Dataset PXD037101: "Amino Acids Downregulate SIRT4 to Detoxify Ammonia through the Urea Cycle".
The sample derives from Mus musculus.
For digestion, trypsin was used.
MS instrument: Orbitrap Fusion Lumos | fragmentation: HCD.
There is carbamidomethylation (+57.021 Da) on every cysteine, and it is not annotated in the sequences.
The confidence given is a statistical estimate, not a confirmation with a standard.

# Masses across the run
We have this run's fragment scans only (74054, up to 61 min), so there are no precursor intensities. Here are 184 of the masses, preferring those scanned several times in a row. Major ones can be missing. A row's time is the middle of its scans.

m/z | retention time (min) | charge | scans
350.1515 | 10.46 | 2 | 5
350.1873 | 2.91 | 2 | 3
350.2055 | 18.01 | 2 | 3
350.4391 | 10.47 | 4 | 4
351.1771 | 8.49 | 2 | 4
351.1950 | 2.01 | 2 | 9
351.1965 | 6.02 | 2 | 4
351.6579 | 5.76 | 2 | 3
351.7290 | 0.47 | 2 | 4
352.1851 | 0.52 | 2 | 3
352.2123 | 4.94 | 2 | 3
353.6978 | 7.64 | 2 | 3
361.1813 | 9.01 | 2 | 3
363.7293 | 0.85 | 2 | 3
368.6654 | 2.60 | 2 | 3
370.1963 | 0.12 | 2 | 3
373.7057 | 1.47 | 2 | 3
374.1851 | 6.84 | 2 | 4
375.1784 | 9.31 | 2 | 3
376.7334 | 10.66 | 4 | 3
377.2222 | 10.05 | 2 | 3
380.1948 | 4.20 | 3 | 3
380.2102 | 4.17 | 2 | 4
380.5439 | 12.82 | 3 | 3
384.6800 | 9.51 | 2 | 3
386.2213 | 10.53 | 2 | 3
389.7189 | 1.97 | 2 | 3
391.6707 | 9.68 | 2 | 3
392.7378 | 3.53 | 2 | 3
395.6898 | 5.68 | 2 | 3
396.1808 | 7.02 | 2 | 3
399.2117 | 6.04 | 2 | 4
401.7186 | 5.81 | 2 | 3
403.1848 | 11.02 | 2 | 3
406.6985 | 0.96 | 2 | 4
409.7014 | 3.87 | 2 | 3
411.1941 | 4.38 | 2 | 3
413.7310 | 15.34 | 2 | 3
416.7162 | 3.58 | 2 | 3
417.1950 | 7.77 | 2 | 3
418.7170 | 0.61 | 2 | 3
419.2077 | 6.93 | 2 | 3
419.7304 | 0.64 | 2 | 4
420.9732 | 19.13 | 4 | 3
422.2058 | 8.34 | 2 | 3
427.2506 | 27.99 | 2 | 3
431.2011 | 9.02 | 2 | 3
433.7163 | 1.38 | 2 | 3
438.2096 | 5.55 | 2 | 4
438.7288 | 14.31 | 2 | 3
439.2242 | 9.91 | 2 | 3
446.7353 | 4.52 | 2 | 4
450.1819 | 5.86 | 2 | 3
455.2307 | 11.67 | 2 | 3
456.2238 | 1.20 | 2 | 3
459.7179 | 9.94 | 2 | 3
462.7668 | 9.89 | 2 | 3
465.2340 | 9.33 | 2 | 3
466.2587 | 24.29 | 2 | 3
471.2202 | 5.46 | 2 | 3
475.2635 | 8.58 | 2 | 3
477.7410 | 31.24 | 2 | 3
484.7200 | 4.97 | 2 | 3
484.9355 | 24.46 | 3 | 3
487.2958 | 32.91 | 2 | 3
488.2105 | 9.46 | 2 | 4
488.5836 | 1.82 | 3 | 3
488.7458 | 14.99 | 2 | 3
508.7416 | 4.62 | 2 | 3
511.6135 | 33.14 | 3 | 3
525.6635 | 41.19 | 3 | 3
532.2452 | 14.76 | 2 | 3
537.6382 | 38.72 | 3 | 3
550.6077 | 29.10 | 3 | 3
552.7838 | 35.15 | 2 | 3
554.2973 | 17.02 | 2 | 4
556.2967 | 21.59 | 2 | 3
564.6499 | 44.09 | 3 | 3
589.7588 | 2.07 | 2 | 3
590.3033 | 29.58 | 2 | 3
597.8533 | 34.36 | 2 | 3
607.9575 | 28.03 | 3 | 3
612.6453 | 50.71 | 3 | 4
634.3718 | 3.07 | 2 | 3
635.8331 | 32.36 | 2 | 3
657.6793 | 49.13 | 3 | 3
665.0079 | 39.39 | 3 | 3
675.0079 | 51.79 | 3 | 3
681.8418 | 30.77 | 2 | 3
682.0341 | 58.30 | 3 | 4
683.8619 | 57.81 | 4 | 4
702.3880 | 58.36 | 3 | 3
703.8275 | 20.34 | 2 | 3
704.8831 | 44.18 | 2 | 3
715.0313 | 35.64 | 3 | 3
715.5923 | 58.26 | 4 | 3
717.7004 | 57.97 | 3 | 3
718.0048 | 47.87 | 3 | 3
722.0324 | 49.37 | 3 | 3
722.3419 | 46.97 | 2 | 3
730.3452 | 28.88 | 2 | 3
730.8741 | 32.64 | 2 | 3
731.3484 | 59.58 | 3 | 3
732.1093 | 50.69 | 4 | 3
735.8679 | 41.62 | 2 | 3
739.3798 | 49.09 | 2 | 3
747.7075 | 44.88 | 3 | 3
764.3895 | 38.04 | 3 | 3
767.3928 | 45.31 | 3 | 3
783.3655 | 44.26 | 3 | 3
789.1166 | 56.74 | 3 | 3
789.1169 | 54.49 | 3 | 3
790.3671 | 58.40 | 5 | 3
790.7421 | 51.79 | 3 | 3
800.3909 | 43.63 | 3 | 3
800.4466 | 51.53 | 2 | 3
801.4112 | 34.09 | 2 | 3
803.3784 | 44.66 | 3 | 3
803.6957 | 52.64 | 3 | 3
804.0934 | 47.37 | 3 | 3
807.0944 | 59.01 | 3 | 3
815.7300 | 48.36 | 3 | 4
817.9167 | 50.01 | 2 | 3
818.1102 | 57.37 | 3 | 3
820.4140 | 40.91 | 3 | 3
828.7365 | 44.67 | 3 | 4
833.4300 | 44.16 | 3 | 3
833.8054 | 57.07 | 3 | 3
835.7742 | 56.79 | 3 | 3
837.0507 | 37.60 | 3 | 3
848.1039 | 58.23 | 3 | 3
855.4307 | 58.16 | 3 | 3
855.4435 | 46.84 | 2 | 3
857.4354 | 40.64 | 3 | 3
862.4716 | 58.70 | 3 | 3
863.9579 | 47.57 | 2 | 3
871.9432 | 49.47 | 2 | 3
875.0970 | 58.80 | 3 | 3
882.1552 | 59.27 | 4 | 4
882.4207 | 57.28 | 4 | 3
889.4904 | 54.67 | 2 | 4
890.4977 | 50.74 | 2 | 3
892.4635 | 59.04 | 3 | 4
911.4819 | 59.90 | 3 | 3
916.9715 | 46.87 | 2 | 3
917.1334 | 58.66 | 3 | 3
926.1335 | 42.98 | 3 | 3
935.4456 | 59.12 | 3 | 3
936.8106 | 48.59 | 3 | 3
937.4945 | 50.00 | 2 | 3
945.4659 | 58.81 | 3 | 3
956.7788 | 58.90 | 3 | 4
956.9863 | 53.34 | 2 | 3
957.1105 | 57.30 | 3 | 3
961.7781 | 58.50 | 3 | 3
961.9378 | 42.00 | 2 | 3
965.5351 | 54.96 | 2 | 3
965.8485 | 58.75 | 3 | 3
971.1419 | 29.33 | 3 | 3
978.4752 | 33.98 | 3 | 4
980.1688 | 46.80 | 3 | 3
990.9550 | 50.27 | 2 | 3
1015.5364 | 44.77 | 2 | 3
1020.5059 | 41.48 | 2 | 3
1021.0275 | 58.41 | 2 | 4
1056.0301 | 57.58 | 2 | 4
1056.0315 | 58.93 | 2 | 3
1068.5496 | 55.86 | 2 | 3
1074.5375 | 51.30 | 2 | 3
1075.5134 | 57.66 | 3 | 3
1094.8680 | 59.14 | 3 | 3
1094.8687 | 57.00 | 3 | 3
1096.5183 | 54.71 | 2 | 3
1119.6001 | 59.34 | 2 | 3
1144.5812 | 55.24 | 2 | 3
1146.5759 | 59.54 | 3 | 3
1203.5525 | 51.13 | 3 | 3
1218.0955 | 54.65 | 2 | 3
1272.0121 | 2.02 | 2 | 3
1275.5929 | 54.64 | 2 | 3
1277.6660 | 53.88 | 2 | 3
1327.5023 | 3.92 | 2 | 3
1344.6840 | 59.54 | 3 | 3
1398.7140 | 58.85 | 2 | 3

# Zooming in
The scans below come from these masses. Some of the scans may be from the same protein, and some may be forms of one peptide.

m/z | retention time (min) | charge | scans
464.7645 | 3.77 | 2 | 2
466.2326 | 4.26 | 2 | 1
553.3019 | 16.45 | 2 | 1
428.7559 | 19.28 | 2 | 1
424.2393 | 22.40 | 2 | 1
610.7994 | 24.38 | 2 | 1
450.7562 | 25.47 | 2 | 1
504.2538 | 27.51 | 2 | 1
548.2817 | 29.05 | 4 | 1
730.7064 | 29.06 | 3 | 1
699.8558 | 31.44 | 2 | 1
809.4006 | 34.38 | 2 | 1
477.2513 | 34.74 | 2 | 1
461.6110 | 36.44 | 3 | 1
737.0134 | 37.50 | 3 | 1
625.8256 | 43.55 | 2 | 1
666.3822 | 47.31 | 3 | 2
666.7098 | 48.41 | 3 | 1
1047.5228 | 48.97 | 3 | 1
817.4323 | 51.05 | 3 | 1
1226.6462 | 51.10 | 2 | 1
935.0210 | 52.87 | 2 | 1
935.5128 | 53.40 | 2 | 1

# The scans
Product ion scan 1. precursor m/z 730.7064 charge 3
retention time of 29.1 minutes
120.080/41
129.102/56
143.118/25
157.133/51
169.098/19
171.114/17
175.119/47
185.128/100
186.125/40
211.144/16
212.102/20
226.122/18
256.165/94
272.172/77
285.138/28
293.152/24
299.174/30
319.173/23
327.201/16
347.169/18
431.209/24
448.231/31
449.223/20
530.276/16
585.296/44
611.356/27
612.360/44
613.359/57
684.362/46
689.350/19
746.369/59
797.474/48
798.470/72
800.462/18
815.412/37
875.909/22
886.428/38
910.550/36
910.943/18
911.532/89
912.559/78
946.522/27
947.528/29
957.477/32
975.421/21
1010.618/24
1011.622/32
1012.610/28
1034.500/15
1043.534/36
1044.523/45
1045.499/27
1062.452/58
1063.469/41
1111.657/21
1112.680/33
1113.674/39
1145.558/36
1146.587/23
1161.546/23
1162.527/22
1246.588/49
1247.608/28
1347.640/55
First choice: IAVISGCKNTTSAAMVHCLR isolated at M+1
ID confidence: near certain, 98%
Source protein: Carboxylesterase 1E (Ces1e, Q64176)
Peak annotations: 157.133: a2 | 175.119: y1 | 185.128: b2 | 293.152: y4++ | 431.209: y3-NH3 | 448.231: y3 | 585.296: y4 | 684.362: y5 | 815.412: y6 | 886.428: y7 | 957.477: y8 | 1044.523: y9 | 1145.558: y10 | 1246.588: y11

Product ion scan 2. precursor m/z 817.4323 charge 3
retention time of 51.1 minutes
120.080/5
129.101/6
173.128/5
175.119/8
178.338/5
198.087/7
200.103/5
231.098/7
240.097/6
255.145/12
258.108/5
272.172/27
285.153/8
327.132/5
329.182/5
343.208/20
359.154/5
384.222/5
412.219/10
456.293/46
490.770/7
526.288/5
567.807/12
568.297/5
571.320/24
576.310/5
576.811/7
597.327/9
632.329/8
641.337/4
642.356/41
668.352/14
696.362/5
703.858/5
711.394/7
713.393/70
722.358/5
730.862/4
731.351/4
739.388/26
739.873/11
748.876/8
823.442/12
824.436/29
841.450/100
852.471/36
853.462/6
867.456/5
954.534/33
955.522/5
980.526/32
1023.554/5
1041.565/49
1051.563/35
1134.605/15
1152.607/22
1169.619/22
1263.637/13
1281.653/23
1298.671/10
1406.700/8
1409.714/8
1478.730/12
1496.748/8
First choice: LGNVFHAIQATEQSIQAADLAPR
ID confidence: near certain, 99%
Source protein: Peroxisomal membrane protein 11A (Pex11a, Q9Z211)
Peak annotations: 120.080: immonium F | 175.119: y1 | 200.103: int. QA | 231.098: int. TE | 240.097: int. EQ-H2O | 255.145: y2-NH3 | 258.108: int. EQ | 272.172: y2 | 285.153: b3 | 329.182: int. QSI | 343.208: y3 | 359.154: int. TEQ | 384.222: b4 | 412.219: y8-H2O++ | 456.293: y4 | 490.770: b9++ | 526.288: b10++ | 567.807: b11-H2O++ | 568.297: b11-NH3++ | 571.320: y5 | 576.310: y11-H2O++ | 576.811: b11++ | 632.329: b12-H2O++ | 641.337: b12++ | 642.356: y6 | 668.352: b6 | 696.362: y7-NH3 | 711.394: a7 | 713.393: y7 | 722.358: b7-NH3 | 739.388: b7 | 739.873: b14-H2O++ | 748.876: b14++ | 823.442: y8-H2O | 841.450: y8 | 852.471: b8 | 954.534: y9 | 980.526: b9 | 1023.554: y10-H2O | 1041.565: y10 | 1051.563: b10 | 1134.605: b11-H2O | 1152.607: b11 | 1169.619: y11 | 1263.637: b12-H2O | 1281.653: b12 | 1298.671: y12 | 1409.714: b13 | 1478.730: b14-H2O | 1496.748: b14

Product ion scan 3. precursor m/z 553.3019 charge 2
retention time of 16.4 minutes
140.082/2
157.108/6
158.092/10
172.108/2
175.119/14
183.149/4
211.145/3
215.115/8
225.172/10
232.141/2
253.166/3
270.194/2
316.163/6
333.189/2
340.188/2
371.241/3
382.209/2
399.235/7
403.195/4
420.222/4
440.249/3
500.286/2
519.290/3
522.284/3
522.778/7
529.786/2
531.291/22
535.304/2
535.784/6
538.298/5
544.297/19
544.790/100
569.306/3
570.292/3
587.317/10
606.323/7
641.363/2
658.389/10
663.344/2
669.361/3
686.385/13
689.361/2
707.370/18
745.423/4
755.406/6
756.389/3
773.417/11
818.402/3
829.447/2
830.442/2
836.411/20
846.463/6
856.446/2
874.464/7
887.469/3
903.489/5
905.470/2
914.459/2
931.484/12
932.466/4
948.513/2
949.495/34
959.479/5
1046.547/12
First choice: RLETSVSTGR
ID confidence: near certain, 99%
Source protein: Peroxisomal membrane protein 11A (Pex11a, Q9Z211)
Peak annotations: 157.108: y1-H2O | 158.092: y1-NH3 | 175.119: y1 | 215.115: y2-NH3 | 232.141: y2 | 253.166: b2-NH3 | 270.194: b2 | 316.163: y3-NH3 | 333.189: y3 | 371.241: a3 | 382.209: b3-NH3 | 399.235: b3 | 403.195: y4-NH3 | 420.222: y4 | 500.286: b4 | 519.290: y5 | 544.297: parent-H2O++ | 544.790: parent-NH3++ | 569.306: b5-H2O | 570.292: b5-NH3 | 587.317: b5 | 606.323: y6 | 658.389: a6 | 669.361: b6-NH3 | 686.385: b6 | 689.361: y7-H2O | 707.370: y7 | 745.423: a7 | 755.406: b7-H2O | 756.389: b7-NH3 | 773.417: b7 | 818.402: y8-H2O | 836.411: y8 | 856.446: b8-H2O | 874.464: b8 | 903.489: a9 | 914.459: b9-NH3 | 931.484: b9 | 932.466: y9-NH3 | 949.495: y9

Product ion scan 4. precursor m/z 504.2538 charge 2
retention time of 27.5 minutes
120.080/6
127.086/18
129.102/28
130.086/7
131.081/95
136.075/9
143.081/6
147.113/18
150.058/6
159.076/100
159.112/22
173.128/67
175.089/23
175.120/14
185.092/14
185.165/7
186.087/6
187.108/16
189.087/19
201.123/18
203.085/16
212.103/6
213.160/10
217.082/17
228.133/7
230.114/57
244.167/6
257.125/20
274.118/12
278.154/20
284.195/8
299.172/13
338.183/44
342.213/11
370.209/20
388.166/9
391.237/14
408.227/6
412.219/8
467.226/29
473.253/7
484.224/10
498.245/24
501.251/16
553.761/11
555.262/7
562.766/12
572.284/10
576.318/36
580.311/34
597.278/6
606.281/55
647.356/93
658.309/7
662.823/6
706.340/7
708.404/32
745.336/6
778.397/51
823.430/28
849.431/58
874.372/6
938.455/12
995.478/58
First choice: SAAMAANLMK
ID confidence: near certain, 99%
Source protein: 15-hydroxyprostaglandin dehydrogenase [NAD(+)] (Hpgd, Q8VCC1)
Peak annotations: 129.102: y1-H2O | 130.086: y1-NH3 | 131.081: a2 | 147.113: y1 | 159.076: b2 | 212.103: b3-H2O | 230.114: b3 | 257.125: int. AAN | 278.154: y2 | 299.172: int. ANL | 370.209: int. AANL | 388.166: int. MAAN | 391.237: y3 | 576.318: y5 | 647.356: y6 | 778.397: y7 | 849.431: y8
Apparently also in the isolation window: VSISEGDDKIEYR, charge 3, m/z 504.25; its peaks: 175.120: y1 | 187.108: b2 | 338.183: y2 | 467.226: y3 | 580.311: y4 | 708.404: y5 | 823.430: y6 | 938.455: y7 | 995.478: y8

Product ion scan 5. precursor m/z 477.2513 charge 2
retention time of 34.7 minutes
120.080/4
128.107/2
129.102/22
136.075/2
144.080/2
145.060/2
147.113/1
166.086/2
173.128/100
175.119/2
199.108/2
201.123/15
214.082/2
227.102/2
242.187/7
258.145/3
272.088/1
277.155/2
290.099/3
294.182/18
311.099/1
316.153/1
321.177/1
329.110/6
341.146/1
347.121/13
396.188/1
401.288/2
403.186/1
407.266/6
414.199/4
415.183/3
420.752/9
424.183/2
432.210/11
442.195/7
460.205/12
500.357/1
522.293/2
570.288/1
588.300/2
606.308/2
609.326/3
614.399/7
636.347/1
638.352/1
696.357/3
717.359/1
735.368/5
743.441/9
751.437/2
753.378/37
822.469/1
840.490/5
First choice: SLGSSDLKF
ID confidence: near certain, 99%
Source protein: 3-hydroxyisobutyryl-CoA hydrolase, mitochondrial (Hibch, Q8QZS1)
Peak annotations: 120.080: immonium F | 145.060: int. GS | 166.086: y1 | 173.128: a2 | 201.123: b2 | 242.187: int. LK | 258.145: b3 | 272.088: int. SSD-H2O | 277.155: y2-NH3 | 290.099: int. SSD | 294.182: y2 | 316.153: int. SDL | 347.121: int. GSSD | 407.266: y3 | 414.199: b5-H2O | 432.210: b5 | 522.293: y4 | 609.326: y5 | 696.357: y6 | 735.368: y7-H2O | 753.378: y7
Apparently also in the isolation window: LPENVLLR, charge 2, m/z 477.29; its peaks: 175.119: y1 | 401.288: y3 | 500.357: y4 | 614.399: y5 | 743.441: y6 | 840.490: y7

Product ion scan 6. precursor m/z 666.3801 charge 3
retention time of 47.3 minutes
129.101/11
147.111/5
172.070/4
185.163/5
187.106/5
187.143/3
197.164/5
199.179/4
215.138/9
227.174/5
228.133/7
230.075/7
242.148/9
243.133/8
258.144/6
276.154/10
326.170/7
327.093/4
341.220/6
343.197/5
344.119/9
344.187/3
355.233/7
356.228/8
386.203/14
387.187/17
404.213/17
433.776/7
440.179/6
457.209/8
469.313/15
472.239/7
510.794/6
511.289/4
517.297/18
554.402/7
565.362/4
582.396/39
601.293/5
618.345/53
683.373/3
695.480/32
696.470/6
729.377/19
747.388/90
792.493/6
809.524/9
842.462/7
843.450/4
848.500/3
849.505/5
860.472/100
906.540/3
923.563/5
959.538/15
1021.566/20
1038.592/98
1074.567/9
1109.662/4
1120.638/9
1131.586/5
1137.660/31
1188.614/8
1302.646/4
First choice: KVQLLLNGGDVLETLQEK
ID confidence: near certain, 99%
Source protein: Glutamate--cysteine ligase catalytic subunit (Gclc, P97494)
Peak annotations: 129.101: y1-H2O | 147.111: y1 | 172.070: int. NG | 187.143: int. TL-CO | 199.179: int. LL-CO | 215.138: int. TL | 227.174: int. LL | 228.133: int. VQ | 230.075: int. GGD | 242.148: int. QL | 243.133: int. LE | 258.144: y2-H2O | 276.154: y2 | 341.220: int. VQL | 343.197: int. TLQ | 344.119: int. NGGD | 355.233: int. QLL | 356.228: b3 | 386.203: y3-H2O | 387.187: y3-NH3 | 404.213: y3 | 433.776: b8++ | 469.313: b4 | 472.239: int. ETLQ | 510.794: b10-H2O++ | 511.289: b10-NH3++ | 517.297: y4 | 554.402: a5 | 582.396: b5 | 618.345: y5 | 695.480: b6 | 729.377: y6-H2O | 747.388: y6 | 792.493: b7-NH3 | 809.524: b7 | 842.462: y7-H2O | 843.450: y7-NH3 | 860.472: y7 | 906.540: b9-NH3 | 923.563: b9 | 959.538: y8 | 1021.566: b10-NH3 | 1038.592: b10 | 1074.567: y9 | 1109.662: a11 | 1120.638: b11-NH3 | 1131.586: y10 | 1137.660: b11 | 1188.614: y11 | 1302.646: y12

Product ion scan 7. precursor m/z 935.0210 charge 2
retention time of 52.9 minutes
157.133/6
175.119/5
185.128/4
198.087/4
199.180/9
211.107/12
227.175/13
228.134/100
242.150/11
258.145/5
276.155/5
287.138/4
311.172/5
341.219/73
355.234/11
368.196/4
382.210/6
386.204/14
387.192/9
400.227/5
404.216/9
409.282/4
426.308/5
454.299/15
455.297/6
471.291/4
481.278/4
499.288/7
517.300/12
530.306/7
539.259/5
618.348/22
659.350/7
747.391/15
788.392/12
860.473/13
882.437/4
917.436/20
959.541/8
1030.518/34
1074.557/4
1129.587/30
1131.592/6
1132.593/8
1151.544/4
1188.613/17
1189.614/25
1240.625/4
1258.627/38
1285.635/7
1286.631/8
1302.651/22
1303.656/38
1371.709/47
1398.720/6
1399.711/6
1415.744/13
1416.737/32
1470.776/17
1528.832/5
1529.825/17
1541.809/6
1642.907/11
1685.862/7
Compared with scan 6, the neutral mass is about 128.09 Da lighter. Shared peaks include scan 6's y5, y6, y7, y8, y9, y10, y11 and y12. Moved by the same mass: scan 6's b3 to 228.134 (b2 here), b4 to 341.219 (b3 here), b5 to 454.299 (b4 here).
First choice: VQLLLNGGDVLETLQEK
ID confidence: near certain, 99%
Source protein: Glutamate--cysteine ligase catalytic subunit (Gclc, P97494)
Peak annotations: 199.180: int. LL-CO | 211.107: b2-NH3 | 227.175: int. LL | 228.134: b2 | 242.150: int. QL | 258.145: y2-H2O | 276.155: y2 | 341.219: b3 | 355.234: int. QLL | 386.204: y3-H2O | 387.192: y3-NH3 | 404.216: y3 | 426.308: a4 | 454.299: b4 | 499.288: y4-H2O | 517.300: y4 | 618.348: y5 | 747.391: y6 | 860.473: y7 | 959.541: y8 | 1074.557: y9 | 1131.592: y10 | 1188.613: y11 | 1189.614: y11 isotope | 1285.635: y12-NH3 | 1286.631: y12-NH3 isotope | 1302.651: y12 | 1398.720: y13-NH3 | 1415.744: y13 | 1528.832: y14

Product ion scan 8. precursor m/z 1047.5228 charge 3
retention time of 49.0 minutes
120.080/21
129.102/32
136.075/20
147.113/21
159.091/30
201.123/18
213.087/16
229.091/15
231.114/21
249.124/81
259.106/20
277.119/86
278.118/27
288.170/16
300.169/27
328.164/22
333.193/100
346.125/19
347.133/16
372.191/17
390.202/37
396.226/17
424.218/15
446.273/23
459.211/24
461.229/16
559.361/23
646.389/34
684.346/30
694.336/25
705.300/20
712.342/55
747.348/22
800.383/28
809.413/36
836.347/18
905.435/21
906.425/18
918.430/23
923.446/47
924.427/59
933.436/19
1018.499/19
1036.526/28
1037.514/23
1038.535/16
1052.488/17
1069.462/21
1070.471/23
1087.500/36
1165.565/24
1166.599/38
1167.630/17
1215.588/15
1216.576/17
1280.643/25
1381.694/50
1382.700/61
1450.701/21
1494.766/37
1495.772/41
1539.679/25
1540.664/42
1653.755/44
First choice: EFIANHPDYKQDSVITDEINYSLIWK isolated at M+2
ID confidence: near certain, 98%
Source protein: Glutamate--cysteine ligase catalytic subunit (Gclc, P97494)
Peak annotations: 120.080: immonium F | 129.102: y1-H2O | 136.075: immonium Y | 147.113: y1 | 159.091: immonium W | 201.123: int. SL | 213.087: int. PD | 249.124: a2 | 259.106: b2-H2O | 277.119: b2 | 300.169: int. IW | 333.193: y2 | 346.125: int. TDE | 372.191: b3-H2O | 390.202: b3 | 396.226: y6-H2O++ | 446.273: y3 | 459.211: int. ITDE | 559.361: y4 | 646.389: y5 | 684.346: a6 | 694.336: b6-H2O | 712.342: b6 | 906.425: b8-H2O | 924.427: b8 | 1069.462: b9-H2O | 1070.471: b9-NH3 | 1087.500: b9 | 1165.565: b20++ | 1215.588: b10 | 1280.643: y10 | 1381.694: y11 | 1382.700: y11 isotope | 1494.766: y12 | 1495.772: y12 isotope

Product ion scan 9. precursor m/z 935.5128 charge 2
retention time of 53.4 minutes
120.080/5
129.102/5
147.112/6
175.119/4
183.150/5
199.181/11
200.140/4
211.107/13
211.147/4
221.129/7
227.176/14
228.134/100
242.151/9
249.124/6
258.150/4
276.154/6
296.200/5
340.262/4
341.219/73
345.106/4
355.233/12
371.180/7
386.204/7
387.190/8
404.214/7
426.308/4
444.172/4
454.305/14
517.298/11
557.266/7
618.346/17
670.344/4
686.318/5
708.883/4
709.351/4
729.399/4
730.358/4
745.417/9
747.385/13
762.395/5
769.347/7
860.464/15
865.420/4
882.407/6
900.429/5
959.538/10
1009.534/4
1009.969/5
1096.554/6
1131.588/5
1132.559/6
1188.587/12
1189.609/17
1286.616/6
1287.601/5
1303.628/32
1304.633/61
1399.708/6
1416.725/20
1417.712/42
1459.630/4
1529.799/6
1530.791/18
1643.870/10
First choice: no confident match

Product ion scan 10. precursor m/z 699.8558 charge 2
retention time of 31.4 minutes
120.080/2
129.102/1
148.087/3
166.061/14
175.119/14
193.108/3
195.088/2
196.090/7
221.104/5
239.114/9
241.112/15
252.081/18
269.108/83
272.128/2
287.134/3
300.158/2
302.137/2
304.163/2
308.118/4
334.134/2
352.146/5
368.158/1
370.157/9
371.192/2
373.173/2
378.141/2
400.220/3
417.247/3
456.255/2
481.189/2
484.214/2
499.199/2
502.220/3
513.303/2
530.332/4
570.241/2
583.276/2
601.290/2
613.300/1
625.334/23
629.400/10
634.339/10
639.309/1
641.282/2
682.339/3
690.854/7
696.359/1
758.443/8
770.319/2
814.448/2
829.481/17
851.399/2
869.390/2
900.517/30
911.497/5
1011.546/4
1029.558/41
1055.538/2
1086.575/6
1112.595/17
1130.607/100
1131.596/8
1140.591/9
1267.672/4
First choice: MHTEAAEVLLER
ID confidence: near certain, 99%
Source protein: 3-hydroxyisobutyryl-CoA hydrolase, mitochondrial (Hibch, Q8QZS1)
Peak annotations: 175.119: y1 | 221.104: int. HT-H2O | 239.114: int. HT | 241.112: a2 | 269.108: b2 | 287.134: y2-NH3 | 300.158: int. AEV | 302.137: int. TEA | 304.163: y2 | 352.146: b3-H2O | 368.158: int. HTE | 370.157: b3 | 371.192: int. AAEV | 373.173: int. TEAA | 400.220: y3-NH3 | 417.247: y3 | 481.189: b4-H2O | 499.199: b4 | 513.303: y4-NH3 | 530.332: y4 | 570.241: b5 | 625.334: y11-H2O++ | 629.400: y5 | 634.339: y11++ | 690.854: parent-H2O++ | 758.443: y6 | 770.319: b7 | 829.481: y7 | 869.390: b8 | 900.517: y8 | 1011.546: y9-H2O | 1029.558: y9 | 1112.595: y10-H2O | 1130.607: y10 | 1267.672: y11

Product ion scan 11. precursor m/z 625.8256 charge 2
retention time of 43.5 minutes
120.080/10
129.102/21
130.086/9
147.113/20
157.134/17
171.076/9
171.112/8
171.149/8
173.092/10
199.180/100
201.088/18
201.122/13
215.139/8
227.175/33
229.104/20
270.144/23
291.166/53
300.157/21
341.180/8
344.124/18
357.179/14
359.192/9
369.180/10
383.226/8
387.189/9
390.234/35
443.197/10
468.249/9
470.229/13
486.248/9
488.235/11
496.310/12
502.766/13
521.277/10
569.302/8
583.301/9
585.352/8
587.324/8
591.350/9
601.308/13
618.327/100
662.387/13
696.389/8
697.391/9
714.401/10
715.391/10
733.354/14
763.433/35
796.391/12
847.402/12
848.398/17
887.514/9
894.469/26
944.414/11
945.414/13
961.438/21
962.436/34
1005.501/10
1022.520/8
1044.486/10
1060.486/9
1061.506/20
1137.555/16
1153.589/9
First choice: LDQMTAMSLLK
ID confidence: near certain, 99%
Source protein: Carboxylesterase 1E (Ces1e, Q64176)
Peak annotations: 129.102: y1-H2O | 130.086: y1-NH3 | 147.113: y1 | 201.122: a2 | 357.179: b3 | 502.766: y9-H2O++ | 591.350: y5 | 662.387: y6 | 763.433: y7 | 894.469: y8 | 1005.501: y9-NH3 | 1022.520: y9 | 1137.555: y10

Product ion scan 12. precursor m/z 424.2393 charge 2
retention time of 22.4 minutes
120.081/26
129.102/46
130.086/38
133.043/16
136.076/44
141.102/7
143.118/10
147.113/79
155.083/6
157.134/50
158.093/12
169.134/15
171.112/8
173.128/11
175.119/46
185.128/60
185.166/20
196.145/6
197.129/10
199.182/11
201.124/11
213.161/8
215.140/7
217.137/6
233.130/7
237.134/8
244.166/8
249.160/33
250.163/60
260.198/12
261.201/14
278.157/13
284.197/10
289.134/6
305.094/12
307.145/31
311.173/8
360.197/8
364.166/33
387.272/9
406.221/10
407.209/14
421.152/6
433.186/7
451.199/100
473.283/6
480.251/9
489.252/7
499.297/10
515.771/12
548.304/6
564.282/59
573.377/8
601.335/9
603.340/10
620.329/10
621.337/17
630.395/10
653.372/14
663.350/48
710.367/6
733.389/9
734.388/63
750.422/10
First choice: IAVISGCK
ID confidence: near certain, 99%
Source protein: Carboxylesterase 1E (Ces1e, Q64176)
Peak annotations: 129.102: y1-H2O | 130.086: y1-NH3 | 133.043: immonium C(cam) | 143.118: int. AV-CO | 147.113: y1 | 157.134: a2 | 171.112: int. AV | 173.128: int. IS-CO | 185.128: b2 | 185.166: int. VI-CO | 201.124: int. IS | 213.161: int. VI | 284.197: b3 | 289.134: y2-H2O | 305.094: int. SGC | 307.145: y2 | 364.166: y3 | 433.186: y4-H2O | 451.199: y4 | 564.282: y5 | 663.350: y6 | 734.388: y7

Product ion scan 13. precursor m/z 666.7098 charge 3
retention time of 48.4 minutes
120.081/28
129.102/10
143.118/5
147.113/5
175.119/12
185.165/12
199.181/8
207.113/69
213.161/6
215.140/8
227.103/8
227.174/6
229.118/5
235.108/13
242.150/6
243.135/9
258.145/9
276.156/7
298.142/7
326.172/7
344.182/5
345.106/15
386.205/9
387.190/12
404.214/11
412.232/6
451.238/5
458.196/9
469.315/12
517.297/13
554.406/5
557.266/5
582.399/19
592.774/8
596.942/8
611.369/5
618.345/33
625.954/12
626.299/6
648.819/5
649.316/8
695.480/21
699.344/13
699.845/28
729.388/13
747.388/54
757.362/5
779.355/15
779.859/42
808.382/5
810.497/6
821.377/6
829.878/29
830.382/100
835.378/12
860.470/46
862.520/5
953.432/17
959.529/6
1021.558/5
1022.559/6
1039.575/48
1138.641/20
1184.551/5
Relative to scan 6, the neutral mass is about 0.99 Da heavier. Recurring here: scan 6's y1, y2, y3, y4, y5, y6, y7 and y8. Shifted by that mass: that scan's b7 to 810.497, b10 to 1039.575, b11 to 1138.641.
First choice: KVQLLLN[Deamidated]GGDVLETLQEK
ID confidence: near certain, 98%
Source protein: Glutamate--cysteine ligase catalytic subunit (Gclc, P97494)
Peak annotations: 129.102: y1-H2O | 147.113: y1 | 258.145: y2-H2O | 276.156: y2 | 326.172: int. LET-H2O | 344.182: int. LET | 345.106: int. N[Deamidated]GGD | 386.205: y3-H2O | 387.190: y3-NH3 | 404.214: y3 | 469.315: b4 | 517.297: y4 | 582.399: b5 | 618.345: y5 | 695.480: b6 | 747.388: y6 | 810.497: b7 | 860.470: y7 | 959.529: y8 | 1021.558: b10-H2O | 1022.559: b10-NH3 | 1039.575: b10 | 1138.641: b11

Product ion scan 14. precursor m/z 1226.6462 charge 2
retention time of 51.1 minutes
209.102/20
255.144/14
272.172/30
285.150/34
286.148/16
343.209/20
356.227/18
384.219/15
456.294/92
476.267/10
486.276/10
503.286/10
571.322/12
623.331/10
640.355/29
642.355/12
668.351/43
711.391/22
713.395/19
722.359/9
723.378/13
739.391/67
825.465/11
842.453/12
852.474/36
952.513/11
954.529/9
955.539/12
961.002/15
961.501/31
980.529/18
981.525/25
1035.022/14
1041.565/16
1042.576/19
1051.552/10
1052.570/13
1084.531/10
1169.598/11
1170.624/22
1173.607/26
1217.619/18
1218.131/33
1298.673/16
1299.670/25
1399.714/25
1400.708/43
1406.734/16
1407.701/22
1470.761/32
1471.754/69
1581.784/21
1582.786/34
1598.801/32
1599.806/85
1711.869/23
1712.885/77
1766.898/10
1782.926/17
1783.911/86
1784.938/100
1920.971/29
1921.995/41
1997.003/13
First choice: LGNVFHAIQATEQ[Deamidated]SIQAADLAPR isolated at M+1
ID confidence: very likely, 90%
Source protein: Peroxisomal membrane protein 11A (Pex11a, Q9Z211)
Peak annotations: 209.102: int. HA | 255.144: y2-NH3 | 272.172: y2 | 343.209: y3 | 384.219: b4 | 456.294: y4 | 571.322: y5 | 640.355: a6 | 642.355: y6 | 668.351: b6 | 711.391: a7 | 713.395: y7 | 722.359: b7-NH3 | 739.391: b7 | 852.474: b8 | 954.529: y9 | 955.539: y9 isotope | 961.002: y18++ | 961.501: y18++ isotope | 980.529: b9 | 981.525: b9 isotope | 1041.565: y10 | 1042.576: y10 isotope | 1051.552: b10 | 1169.598: y22++ | 1170.624: y11 | 1217.619: parent-NH3++ | 1218.131: parent-NH3++ isotope | 1299.670: y12 | 1400.708: y13 | 1471.754: y14 | 1581.784: y15-H2O | 1582.786: y15-NH3 | 1599.806: y15 | 1712.885: y16 | 1766.898: y17-NH3 | 1783.911: y17 | 1920.971: y18

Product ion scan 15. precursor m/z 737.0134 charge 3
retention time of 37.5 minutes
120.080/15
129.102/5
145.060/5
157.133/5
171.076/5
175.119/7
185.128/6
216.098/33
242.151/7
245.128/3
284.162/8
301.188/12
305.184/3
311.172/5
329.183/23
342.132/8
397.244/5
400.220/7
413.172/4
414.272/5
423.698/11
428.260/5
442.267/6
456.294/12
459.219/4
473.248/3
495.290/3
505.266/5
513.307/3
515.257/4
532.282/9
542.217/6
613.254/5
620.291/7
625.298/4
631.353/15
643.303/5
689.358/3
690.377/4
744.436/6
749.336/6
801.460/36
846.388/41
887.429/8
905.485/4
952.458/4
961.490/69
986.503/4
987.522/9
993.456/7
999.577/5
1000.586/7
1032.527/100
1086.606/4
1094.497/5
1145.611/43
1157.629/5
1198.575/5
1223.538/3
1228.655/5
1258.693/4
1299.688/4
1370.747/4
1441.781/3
First choice: DKNTPSPFVETFPEDAEASK
ID confidence: near certain, 99%
Source protein: Glutamate--cysteine ligase catalytic subunit (Gclc, P97494)
Peak annotations: 120.080: immonium F | 129.102: y1-H2O | 171.076: b3-NH3++ | 305.184: y3 | 342.132: int. PED | 413.172: int. PEDA | 423.698: y8++ | 459.219: b4 | 505.266: y5 | 620.291: y6 | 625.298: b6-H2O | 643.303: b6 | 749.336: y7 | 846.388: y8 | 887.429: b8 | 986.503: b9 | 993.456: y9 | 1094.497: y10 | 1198.575: b11-H2O | 1223.538: y11
Apparently also in the isolation window: SGALLACGIVNSGVR, charge 2, m/z 737.40; its peaks: 145.060: b2 | 175.119: y1 | 216.098: b3 | 329.183: b4 | 442.267: b5 | 513.307: b6 | 532.282: y5 | 631.353: y6 | 744.436: y7 | 801.460: y8 | 961.490: y9 | 1032.527: y10 | 1145.611: y11 | 1258.693: y12

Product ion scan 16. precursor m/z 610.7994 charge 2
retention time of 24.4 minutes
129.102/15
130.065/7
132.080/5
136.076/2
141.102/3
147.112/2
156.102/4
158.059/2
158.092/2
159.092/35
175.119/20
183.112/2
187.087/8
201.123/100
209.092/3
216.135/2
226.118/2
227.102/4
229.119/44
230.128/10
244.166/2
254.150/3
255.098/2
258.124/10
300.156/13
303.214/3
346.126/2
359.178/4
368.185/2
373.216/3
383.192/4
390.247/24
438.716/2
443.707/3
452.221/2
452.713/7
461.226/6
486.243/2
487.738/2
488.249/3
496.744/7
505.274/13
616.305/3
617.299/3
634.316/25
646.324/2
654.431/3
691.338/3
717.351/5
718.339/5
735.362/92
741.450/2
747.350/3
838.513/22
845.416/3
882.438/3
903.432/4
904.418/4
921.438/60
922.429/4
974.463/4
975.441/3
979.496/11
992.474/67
First choice: DIAWTEDSKR
ID confidence: near certain, 99%
Source protein: WD repeat-containing protein 1 (Wdr1, O88342)
Peak annotations: 158.092: y1-NH3 | 159.092: immonium W | 175.119: y1 | 201.123: a2 | 216.135: int. SK | 229.119: b2 | 230.128: int. AW-CO | 258.124: int. AW | 300.156: b3 | 303.214: y2 | 346.126: int. TED | 359.178: y6-H2O++ | 368.185: y6++ | 373.216: y3-NH3 | 390.247: y3 | 452.221: y7-H2O++ | 452.713: y7-NH3++ | 461.226: y7++ | 487.738: y8-H2O++ | 488.249: y4-NH3 | 496.744: y8++ | 505.274: y4 | 616.305: y5-H2O | 634.316: y5 | 717.351: y6-H2O | 718.339: y6-NH3 | 735.362: y6 | 903.432: y7-H2O | 904.418: y7-NH3 | 921.438: y7 | 974.463: y8-H2O | 992.474: y8

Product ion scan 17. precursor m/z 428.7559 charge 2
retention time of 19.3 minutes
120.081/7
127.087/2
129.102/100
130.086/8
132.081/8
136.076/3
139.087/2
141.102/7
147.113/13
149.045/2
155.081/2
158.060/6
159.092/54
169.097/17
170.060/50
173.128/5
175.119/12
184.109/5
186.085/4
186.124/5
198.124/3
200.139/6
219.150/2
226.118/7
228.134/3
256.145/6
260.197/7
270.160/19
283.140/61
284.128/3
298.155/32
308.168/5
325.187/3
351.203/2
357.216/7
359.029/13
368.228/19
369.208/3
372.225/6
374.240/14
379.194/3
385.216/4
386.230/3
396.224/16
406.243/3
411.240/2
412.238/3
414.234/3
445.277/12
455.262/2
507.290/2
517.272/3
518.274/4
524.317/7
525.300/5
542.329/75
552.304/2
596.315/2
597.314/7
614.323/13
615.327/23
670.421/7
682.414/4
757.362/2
First choice: WKPANLK
ID confidence: near certain, 99%
Source protein: 3-hydroxyisobutyryl-CoA hydrolase, mitochondrial (Hibch, Q8QZS1)
Peak annotations: 129.102: y1-H2O | 130.086: y1-NH3 | 147.113: y1 | 159.092: immonium W | 260.197: y2 | 283.140: int. PAN | 298.155: b2-NH3 | 357.216: y3-NH3 | 374.240: y3 | 396.224: int. PANL | 412.238: b3 | 445.277: y4 | 525.300: y5-NH3 | 542.329: y5 | 597.314: b5 | 670.421: y6

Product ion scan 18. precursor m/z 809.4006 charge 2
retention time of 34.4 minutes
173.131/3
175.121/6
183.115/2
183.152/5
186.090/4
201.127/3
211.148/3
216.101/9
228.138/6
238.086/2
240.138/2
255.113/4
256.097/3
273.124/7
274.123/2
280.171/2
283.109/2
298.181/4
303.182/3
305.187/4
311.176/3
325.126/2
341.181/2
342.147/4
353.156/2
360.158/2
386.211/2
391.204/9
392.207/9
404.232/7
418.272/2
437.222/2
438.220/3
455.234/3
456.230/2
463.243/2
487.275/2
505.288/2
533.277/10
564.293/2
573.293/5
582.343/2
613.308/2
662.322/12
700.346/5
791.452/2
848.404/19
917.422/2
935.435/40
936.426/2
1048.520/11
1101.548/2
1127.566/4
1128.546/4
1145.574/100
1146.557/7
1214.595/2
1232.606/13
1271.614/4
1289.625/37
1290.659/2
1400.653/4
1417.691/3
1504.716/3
First choice: LSQGSPLSWEETQR
ID confidence: near certain, 99%
Source protein: Glutamate--cysteine ligase catalytic subunit (Gclc, P97494)
Peak annotations: 173.131: a2 | 175.121: y1 | 183.115: b2-H2O | 183.152: int. PL-CO | 186.090: int. QG | 201.127: b2 | 211.148: int. PL | 216.101: int. SQ | 255.113: int. SQG-H2O | 273.124: int. SQG | 274.123: int. SW | 280.171: int. SPL-H2O | 298.181: int. SPL | 303.182: y2 | 311.176: b3-H2O | 360.158: int. SQGS | 386.211: b4 | 404.232: y3 | 455.234: b5-H2O | 533.277: y4 | 564.293: y9-H2O++ | 573.293: y9++ | 613.308: int. PLSWE | 662.322: y5 | 700.346: y12-H2O++ | 848.404: y6 | 917.422: y7-H2O | 935.435: y7 | 1048.520: y8 | 1127.566: y9-H2O | 1128.546: y9-NH3 | 1145.574: y9 | 1214.595: y10-H2O | 1232.606: y10 | 1271.614: y11-H2O | 1289.625: y11 | 1400.653: y12-NH3 | 1417.691: y12 | 1504.716: y13

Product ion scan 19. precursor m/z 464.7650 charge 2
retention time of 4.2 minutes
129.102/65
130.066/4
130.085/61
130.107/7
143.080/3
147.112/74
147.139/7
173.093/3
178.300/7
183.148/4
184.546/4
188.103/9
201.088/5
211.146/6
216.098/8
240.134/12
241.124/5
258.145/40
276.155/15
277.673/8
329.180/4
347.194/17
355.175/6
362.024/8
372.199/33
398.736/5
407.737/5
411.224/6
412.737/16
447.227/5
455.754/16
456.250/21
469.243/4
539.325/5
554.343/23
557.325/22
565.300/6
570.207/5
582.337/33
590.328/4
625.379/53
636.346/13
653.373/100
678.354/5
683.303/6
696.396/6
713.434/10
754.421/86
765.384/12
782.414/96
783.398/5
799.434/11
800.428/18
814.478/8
First choice: NTRPLAEK
ID confidence: near certain, 99%
Source protein: Carboxylesterase 1E (Ces1e, Q64176)
Peak annotations: 129.102: y1-H2O | 130.085: y1-NH3 | 130.107: y1-H2O isotope | 147.112: y1 | 173.093: int. AE-CO | 183.148: int. PL-CO | 188.103: a2 | 201.088: int. AE | 211.146: int. PL | 216.098: b2 | 258.145: y2-H2O | 276.155: y2 | 329.180: y3-H2O | 347.194: y3 | 355.175: b3-NH3 | 372.199: b3 | 398.736: y7-H2O++ | 407.737: y7++ | 411.224: int. PLAE | 455.754: parent-H2O++ | 456.250: parent-NH3++ | 539.325: y5-H2O | 554.343: a5 | 557.325: y5 | 565.300: b5-NH3 | 582.337: b5 | 625.379: a6 | 636.346: b6-NH3 | 653.373: b6 | 696.396: y6-NH3 | 713.434: y6 | 754.421: a7 | 765.384: b7-NH3 | 782.414: b7 | 814.478: y7

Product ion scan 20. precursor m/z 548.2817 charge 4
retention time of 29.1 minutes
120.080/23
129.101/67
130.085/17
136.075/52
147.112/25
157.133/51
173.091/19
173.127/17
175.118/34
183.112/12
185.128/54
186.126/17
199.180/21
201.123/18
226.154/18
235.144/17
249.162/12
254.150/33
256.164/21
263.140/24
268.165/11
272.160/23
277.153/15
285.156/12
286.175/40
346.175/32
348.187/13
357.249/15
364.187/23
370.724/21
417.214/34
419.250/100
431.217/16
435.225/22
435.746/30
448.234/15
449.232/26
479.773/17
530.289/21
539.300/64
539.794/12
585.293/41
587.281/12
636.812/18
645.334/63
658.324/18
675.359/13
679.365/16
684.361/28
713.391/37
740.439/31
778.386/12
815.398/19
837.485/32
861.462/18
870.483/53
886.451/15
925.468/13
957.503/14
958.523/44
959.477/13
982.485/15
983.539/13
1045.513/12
First choice: IAVISGCKNTTSAAMVHCLR isolated at M+1
ID confidence: very likely, 90%
Source protein: Carboxylesterase 1E (Ces1e, Q64176)
Peak annotations: 157.133: a2 | 175.118: y1 | 185.128: b2 | 448.234: y3 | 585.293: y4 | 684.361: y5 | 815.398: y6 | 886.451: y7

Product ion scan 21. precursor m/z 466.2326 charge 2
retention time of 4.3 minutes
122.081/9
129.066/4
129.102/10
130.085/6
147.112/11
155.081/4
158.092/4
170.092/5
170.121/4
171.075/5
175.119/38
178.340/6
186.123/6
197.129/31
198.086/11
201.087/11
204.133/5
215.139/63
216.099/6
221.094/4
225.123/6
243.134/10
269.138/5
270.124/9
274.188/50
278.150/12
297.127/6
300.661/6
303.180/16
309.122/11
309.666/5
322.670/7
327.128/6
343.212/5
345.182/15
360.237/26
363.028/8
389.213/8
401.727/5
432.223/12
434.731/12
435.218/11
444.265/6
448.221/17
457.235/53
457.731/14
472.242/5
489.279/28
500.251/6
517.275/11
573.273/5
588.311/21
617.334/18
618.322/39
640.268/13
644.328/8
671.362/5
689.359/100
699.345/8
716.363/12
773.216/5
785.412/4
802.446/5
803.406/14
First choice: QSQAQDVR
ID confidence: near certain, 99%
Source protein: Isocitrate dehydrogenase [NAD] subunit, mitochondrial (Idh3b, Q91VA7)
Peak annotations: 158.092: y1-NH3 | 175.119: y1 | 198.086: b2-H2O | 216.099: b2 | 274.188: y2 | 327.128: b3-NH3 | 389.213: y3 | 457.235: parent-H2O++ | 500.251: y4-NH3 | 517.275: y4 | 588.311: y5 | 640.268: b6-H2O | 699.345: y6-NH3 | 716.363: y6 | 803.406: y7

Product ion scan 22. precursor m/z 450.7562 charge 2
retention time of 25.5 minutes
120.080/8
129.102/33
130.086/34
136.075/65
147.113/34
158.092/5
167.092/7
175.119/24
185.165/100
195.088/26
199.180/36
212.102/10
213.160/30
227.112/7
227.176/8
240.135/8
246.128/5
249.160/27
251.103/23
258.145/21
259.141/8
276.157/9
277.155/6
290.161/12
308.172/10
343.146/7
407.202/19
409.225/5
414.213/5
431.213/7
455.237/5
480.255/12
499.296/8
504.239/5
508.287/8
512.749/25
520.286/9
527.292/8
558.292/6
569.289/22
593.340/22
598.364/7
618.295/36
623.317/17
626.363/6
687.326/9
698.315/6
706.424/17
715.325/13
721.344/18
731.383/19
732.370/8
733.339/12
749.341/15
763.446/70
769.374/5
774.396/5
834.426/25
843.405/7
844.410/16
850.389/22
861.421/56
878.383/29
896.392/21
First choice: HGIIGFTR
ID confidence: near certain, 99%
Source protein: 15-hydroxyprostaglandin dehydrogenase [NAD(+)] (Hpgd, Q8VCC1)
Peak annotations: 120.080: immonium F | 158.092: y1-NH3 | 167.092: a2 | 175.119: y1 | 195.088: b2 | 259.141: y2-NH3 | 290.161: b3-H2O | 308.172: b3 | 480.255: y4 | 593.340: y5 | 706.424: y6 | 763.446: y7

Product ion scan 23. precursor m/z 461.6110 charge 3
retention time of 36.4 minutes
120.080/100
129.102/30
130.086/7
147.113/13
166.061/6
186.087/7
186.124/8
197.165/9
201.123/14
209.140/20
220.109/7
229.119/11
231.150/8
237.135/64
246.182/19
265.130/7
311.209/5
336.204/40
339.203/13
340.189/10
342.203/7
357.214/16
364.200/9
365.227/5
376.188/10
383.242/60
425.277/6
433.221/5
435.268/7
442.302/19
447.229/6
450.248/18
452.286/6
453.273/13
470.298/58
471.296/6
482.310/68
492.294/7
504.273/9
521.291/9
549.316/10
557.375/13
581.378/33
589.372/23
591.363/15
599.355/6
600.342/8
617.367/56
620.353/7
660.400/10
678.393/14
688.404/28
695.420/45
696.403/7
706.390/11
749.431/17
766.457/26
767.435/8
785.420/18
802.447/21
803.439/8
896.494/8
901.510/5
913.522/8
First choice: KLDLFANVVHVK
ID confidence: near certain, 99%
Source protein: Isocitrate dehydrogenase [NAD] subunit, mitochondrial (Idh3b, Q91VA7)
Peak annotations: 120.080: immonium F | 129.102: y1-H2O | 130.086: y1-NH3 | 147.113: y1 | 186.087: int. AN | 201.123: int. LD-CO | 209.140: int. VH-CO | 229.119: int. LD | 237.135: int. VH | 246.182: y2 | 336.204: int. VVH | 339.203: b3-H2O | 340.189: b3-NH3 | 342.203: int. LDL | 357.214: b3 | 365.227: y3-H2O | 376.188: int. DLF | 383.242: y3 | 442.302: a4 | 450.248: int. NVVH | 452.286: b4-H2O | 453.273: b4-NH3 | 470.298: b4 | 482.310: y4 | 581.378: y5 | 589.372: a5 | 599.355: b5-H2O | 600.342: b5-NH3 | 617.367: b5 | 678.393: y6-NH3 | 688.404: b6 | 695.420: y6 | 749.431: y7-NH3 | 766.457: y7 | 785.420: b7-NH3 | 802.447: b7 | 896.494: y8-NH3 | 901.510: b8 | 913.522: y8

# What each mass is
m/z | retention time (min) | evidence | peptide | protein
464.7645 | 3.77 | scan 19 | NTRPLAEK | Ces1e
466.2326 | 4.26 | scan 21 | QSQAQDVR | Idh3b
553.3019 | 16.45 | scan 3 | RLETSVSTGR | Pex11a
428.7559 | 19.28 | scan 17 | WKPANLK | Hibch
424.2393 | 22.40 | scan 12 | IAVISGCK | Ces1e
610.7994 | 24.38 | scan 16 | DIAWTEDSKR | Wdr1
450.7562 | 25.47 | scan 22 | HGIIGFTR | Hpgd
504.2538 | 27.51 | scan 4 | SAAMAANLMK | Hpgd
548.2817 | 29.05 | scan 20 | IAVISGCKNTTSAAMVHCLR isolated at M+1 | Ces1e
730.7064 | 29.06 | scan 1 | IAVISGCKNTTSAAMVHCLR isolated at M+1 | Ces1e
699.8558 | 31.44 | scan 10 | MHTEAAEVLLER | Hibch
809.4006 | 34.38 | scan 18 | LSQGSPLSWEETQR | Gclc
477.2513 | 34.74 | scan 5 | SLGSSDLKF | Hibch
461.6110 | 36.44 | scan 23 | KLDLFANVVHVK | Idh3b
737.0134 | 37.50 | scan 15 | DKNTPSPFVETFPEDAEASK | Gclc
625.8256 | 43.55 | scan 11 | LDQMTAMSLLK | Ces1e
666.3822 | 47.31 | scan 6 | KVQLLLNGGDVLETLQEK | Gclc
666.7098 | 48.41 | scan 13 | KVQLLLN[Deamidated]GGDVLETLQEK | Gclc
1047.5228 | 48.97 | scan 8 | EFIANHPDYKQDSVITDEINYSLIWK isolated at M+2 | Gclc
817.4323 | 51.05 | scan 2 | LGNVFHAIQATEQSIQAADLAPR | Pex11a
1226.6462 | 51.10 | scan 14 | LGNVFHAIQATEQ[Deamidated]SIQAADLAPR isolated at M+1 | Pex11a
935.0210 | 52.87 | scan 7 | VQLLLNGGDVLETLQEK | Gclc
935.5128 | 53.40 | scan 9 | unknown | -

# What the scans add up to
- Scans 1, 11, 12, 19 and 20: 4 peptides of Carboxylesterase 1E (Ces1e, Q64176). These scans cover residues 260-287 and 372-382 of its 562 residues.
- Scans 2, 3 and 14: 2 peptides of Peroxisomal membrane protein 11A (Pex11a, Q9Z211). These scans cover residues 47-56 and 61-83 of its 246 residues.
- Scans 4 and 22: 2 peptides of 15-hydroxyprostaglandin dehydrogenase [NAD(+)] (Hpgd, Q8VCC1). These scans cover residues 156-173 of its 269 residues.
- Scans 5, 10 and 17: 3 peptides of 3-hydroxyisobutyryl-CoA hydrolase, mitochondrial (Hibch, Q8QZS1). These scans cover residues 30-41, 358-364 and 377-385 of its 385 residues.
- Scans 6, 7, 8, 13, 15 and 18: 5 peptides of Glutamate--cysteine ligase catalytic subunit (Gclc, P97494). These scans cover residues 4-17, 64-81, 210-229 and 579-604 of its 637 residues.
- Scans 21 and 23: 2 peptides of Isocitrate dehydrogenase [NAD] subunit, mitochondrial (Idh3b, Q91VA7). These scans cover residues 36-43 and 134-145 of its 384 residues.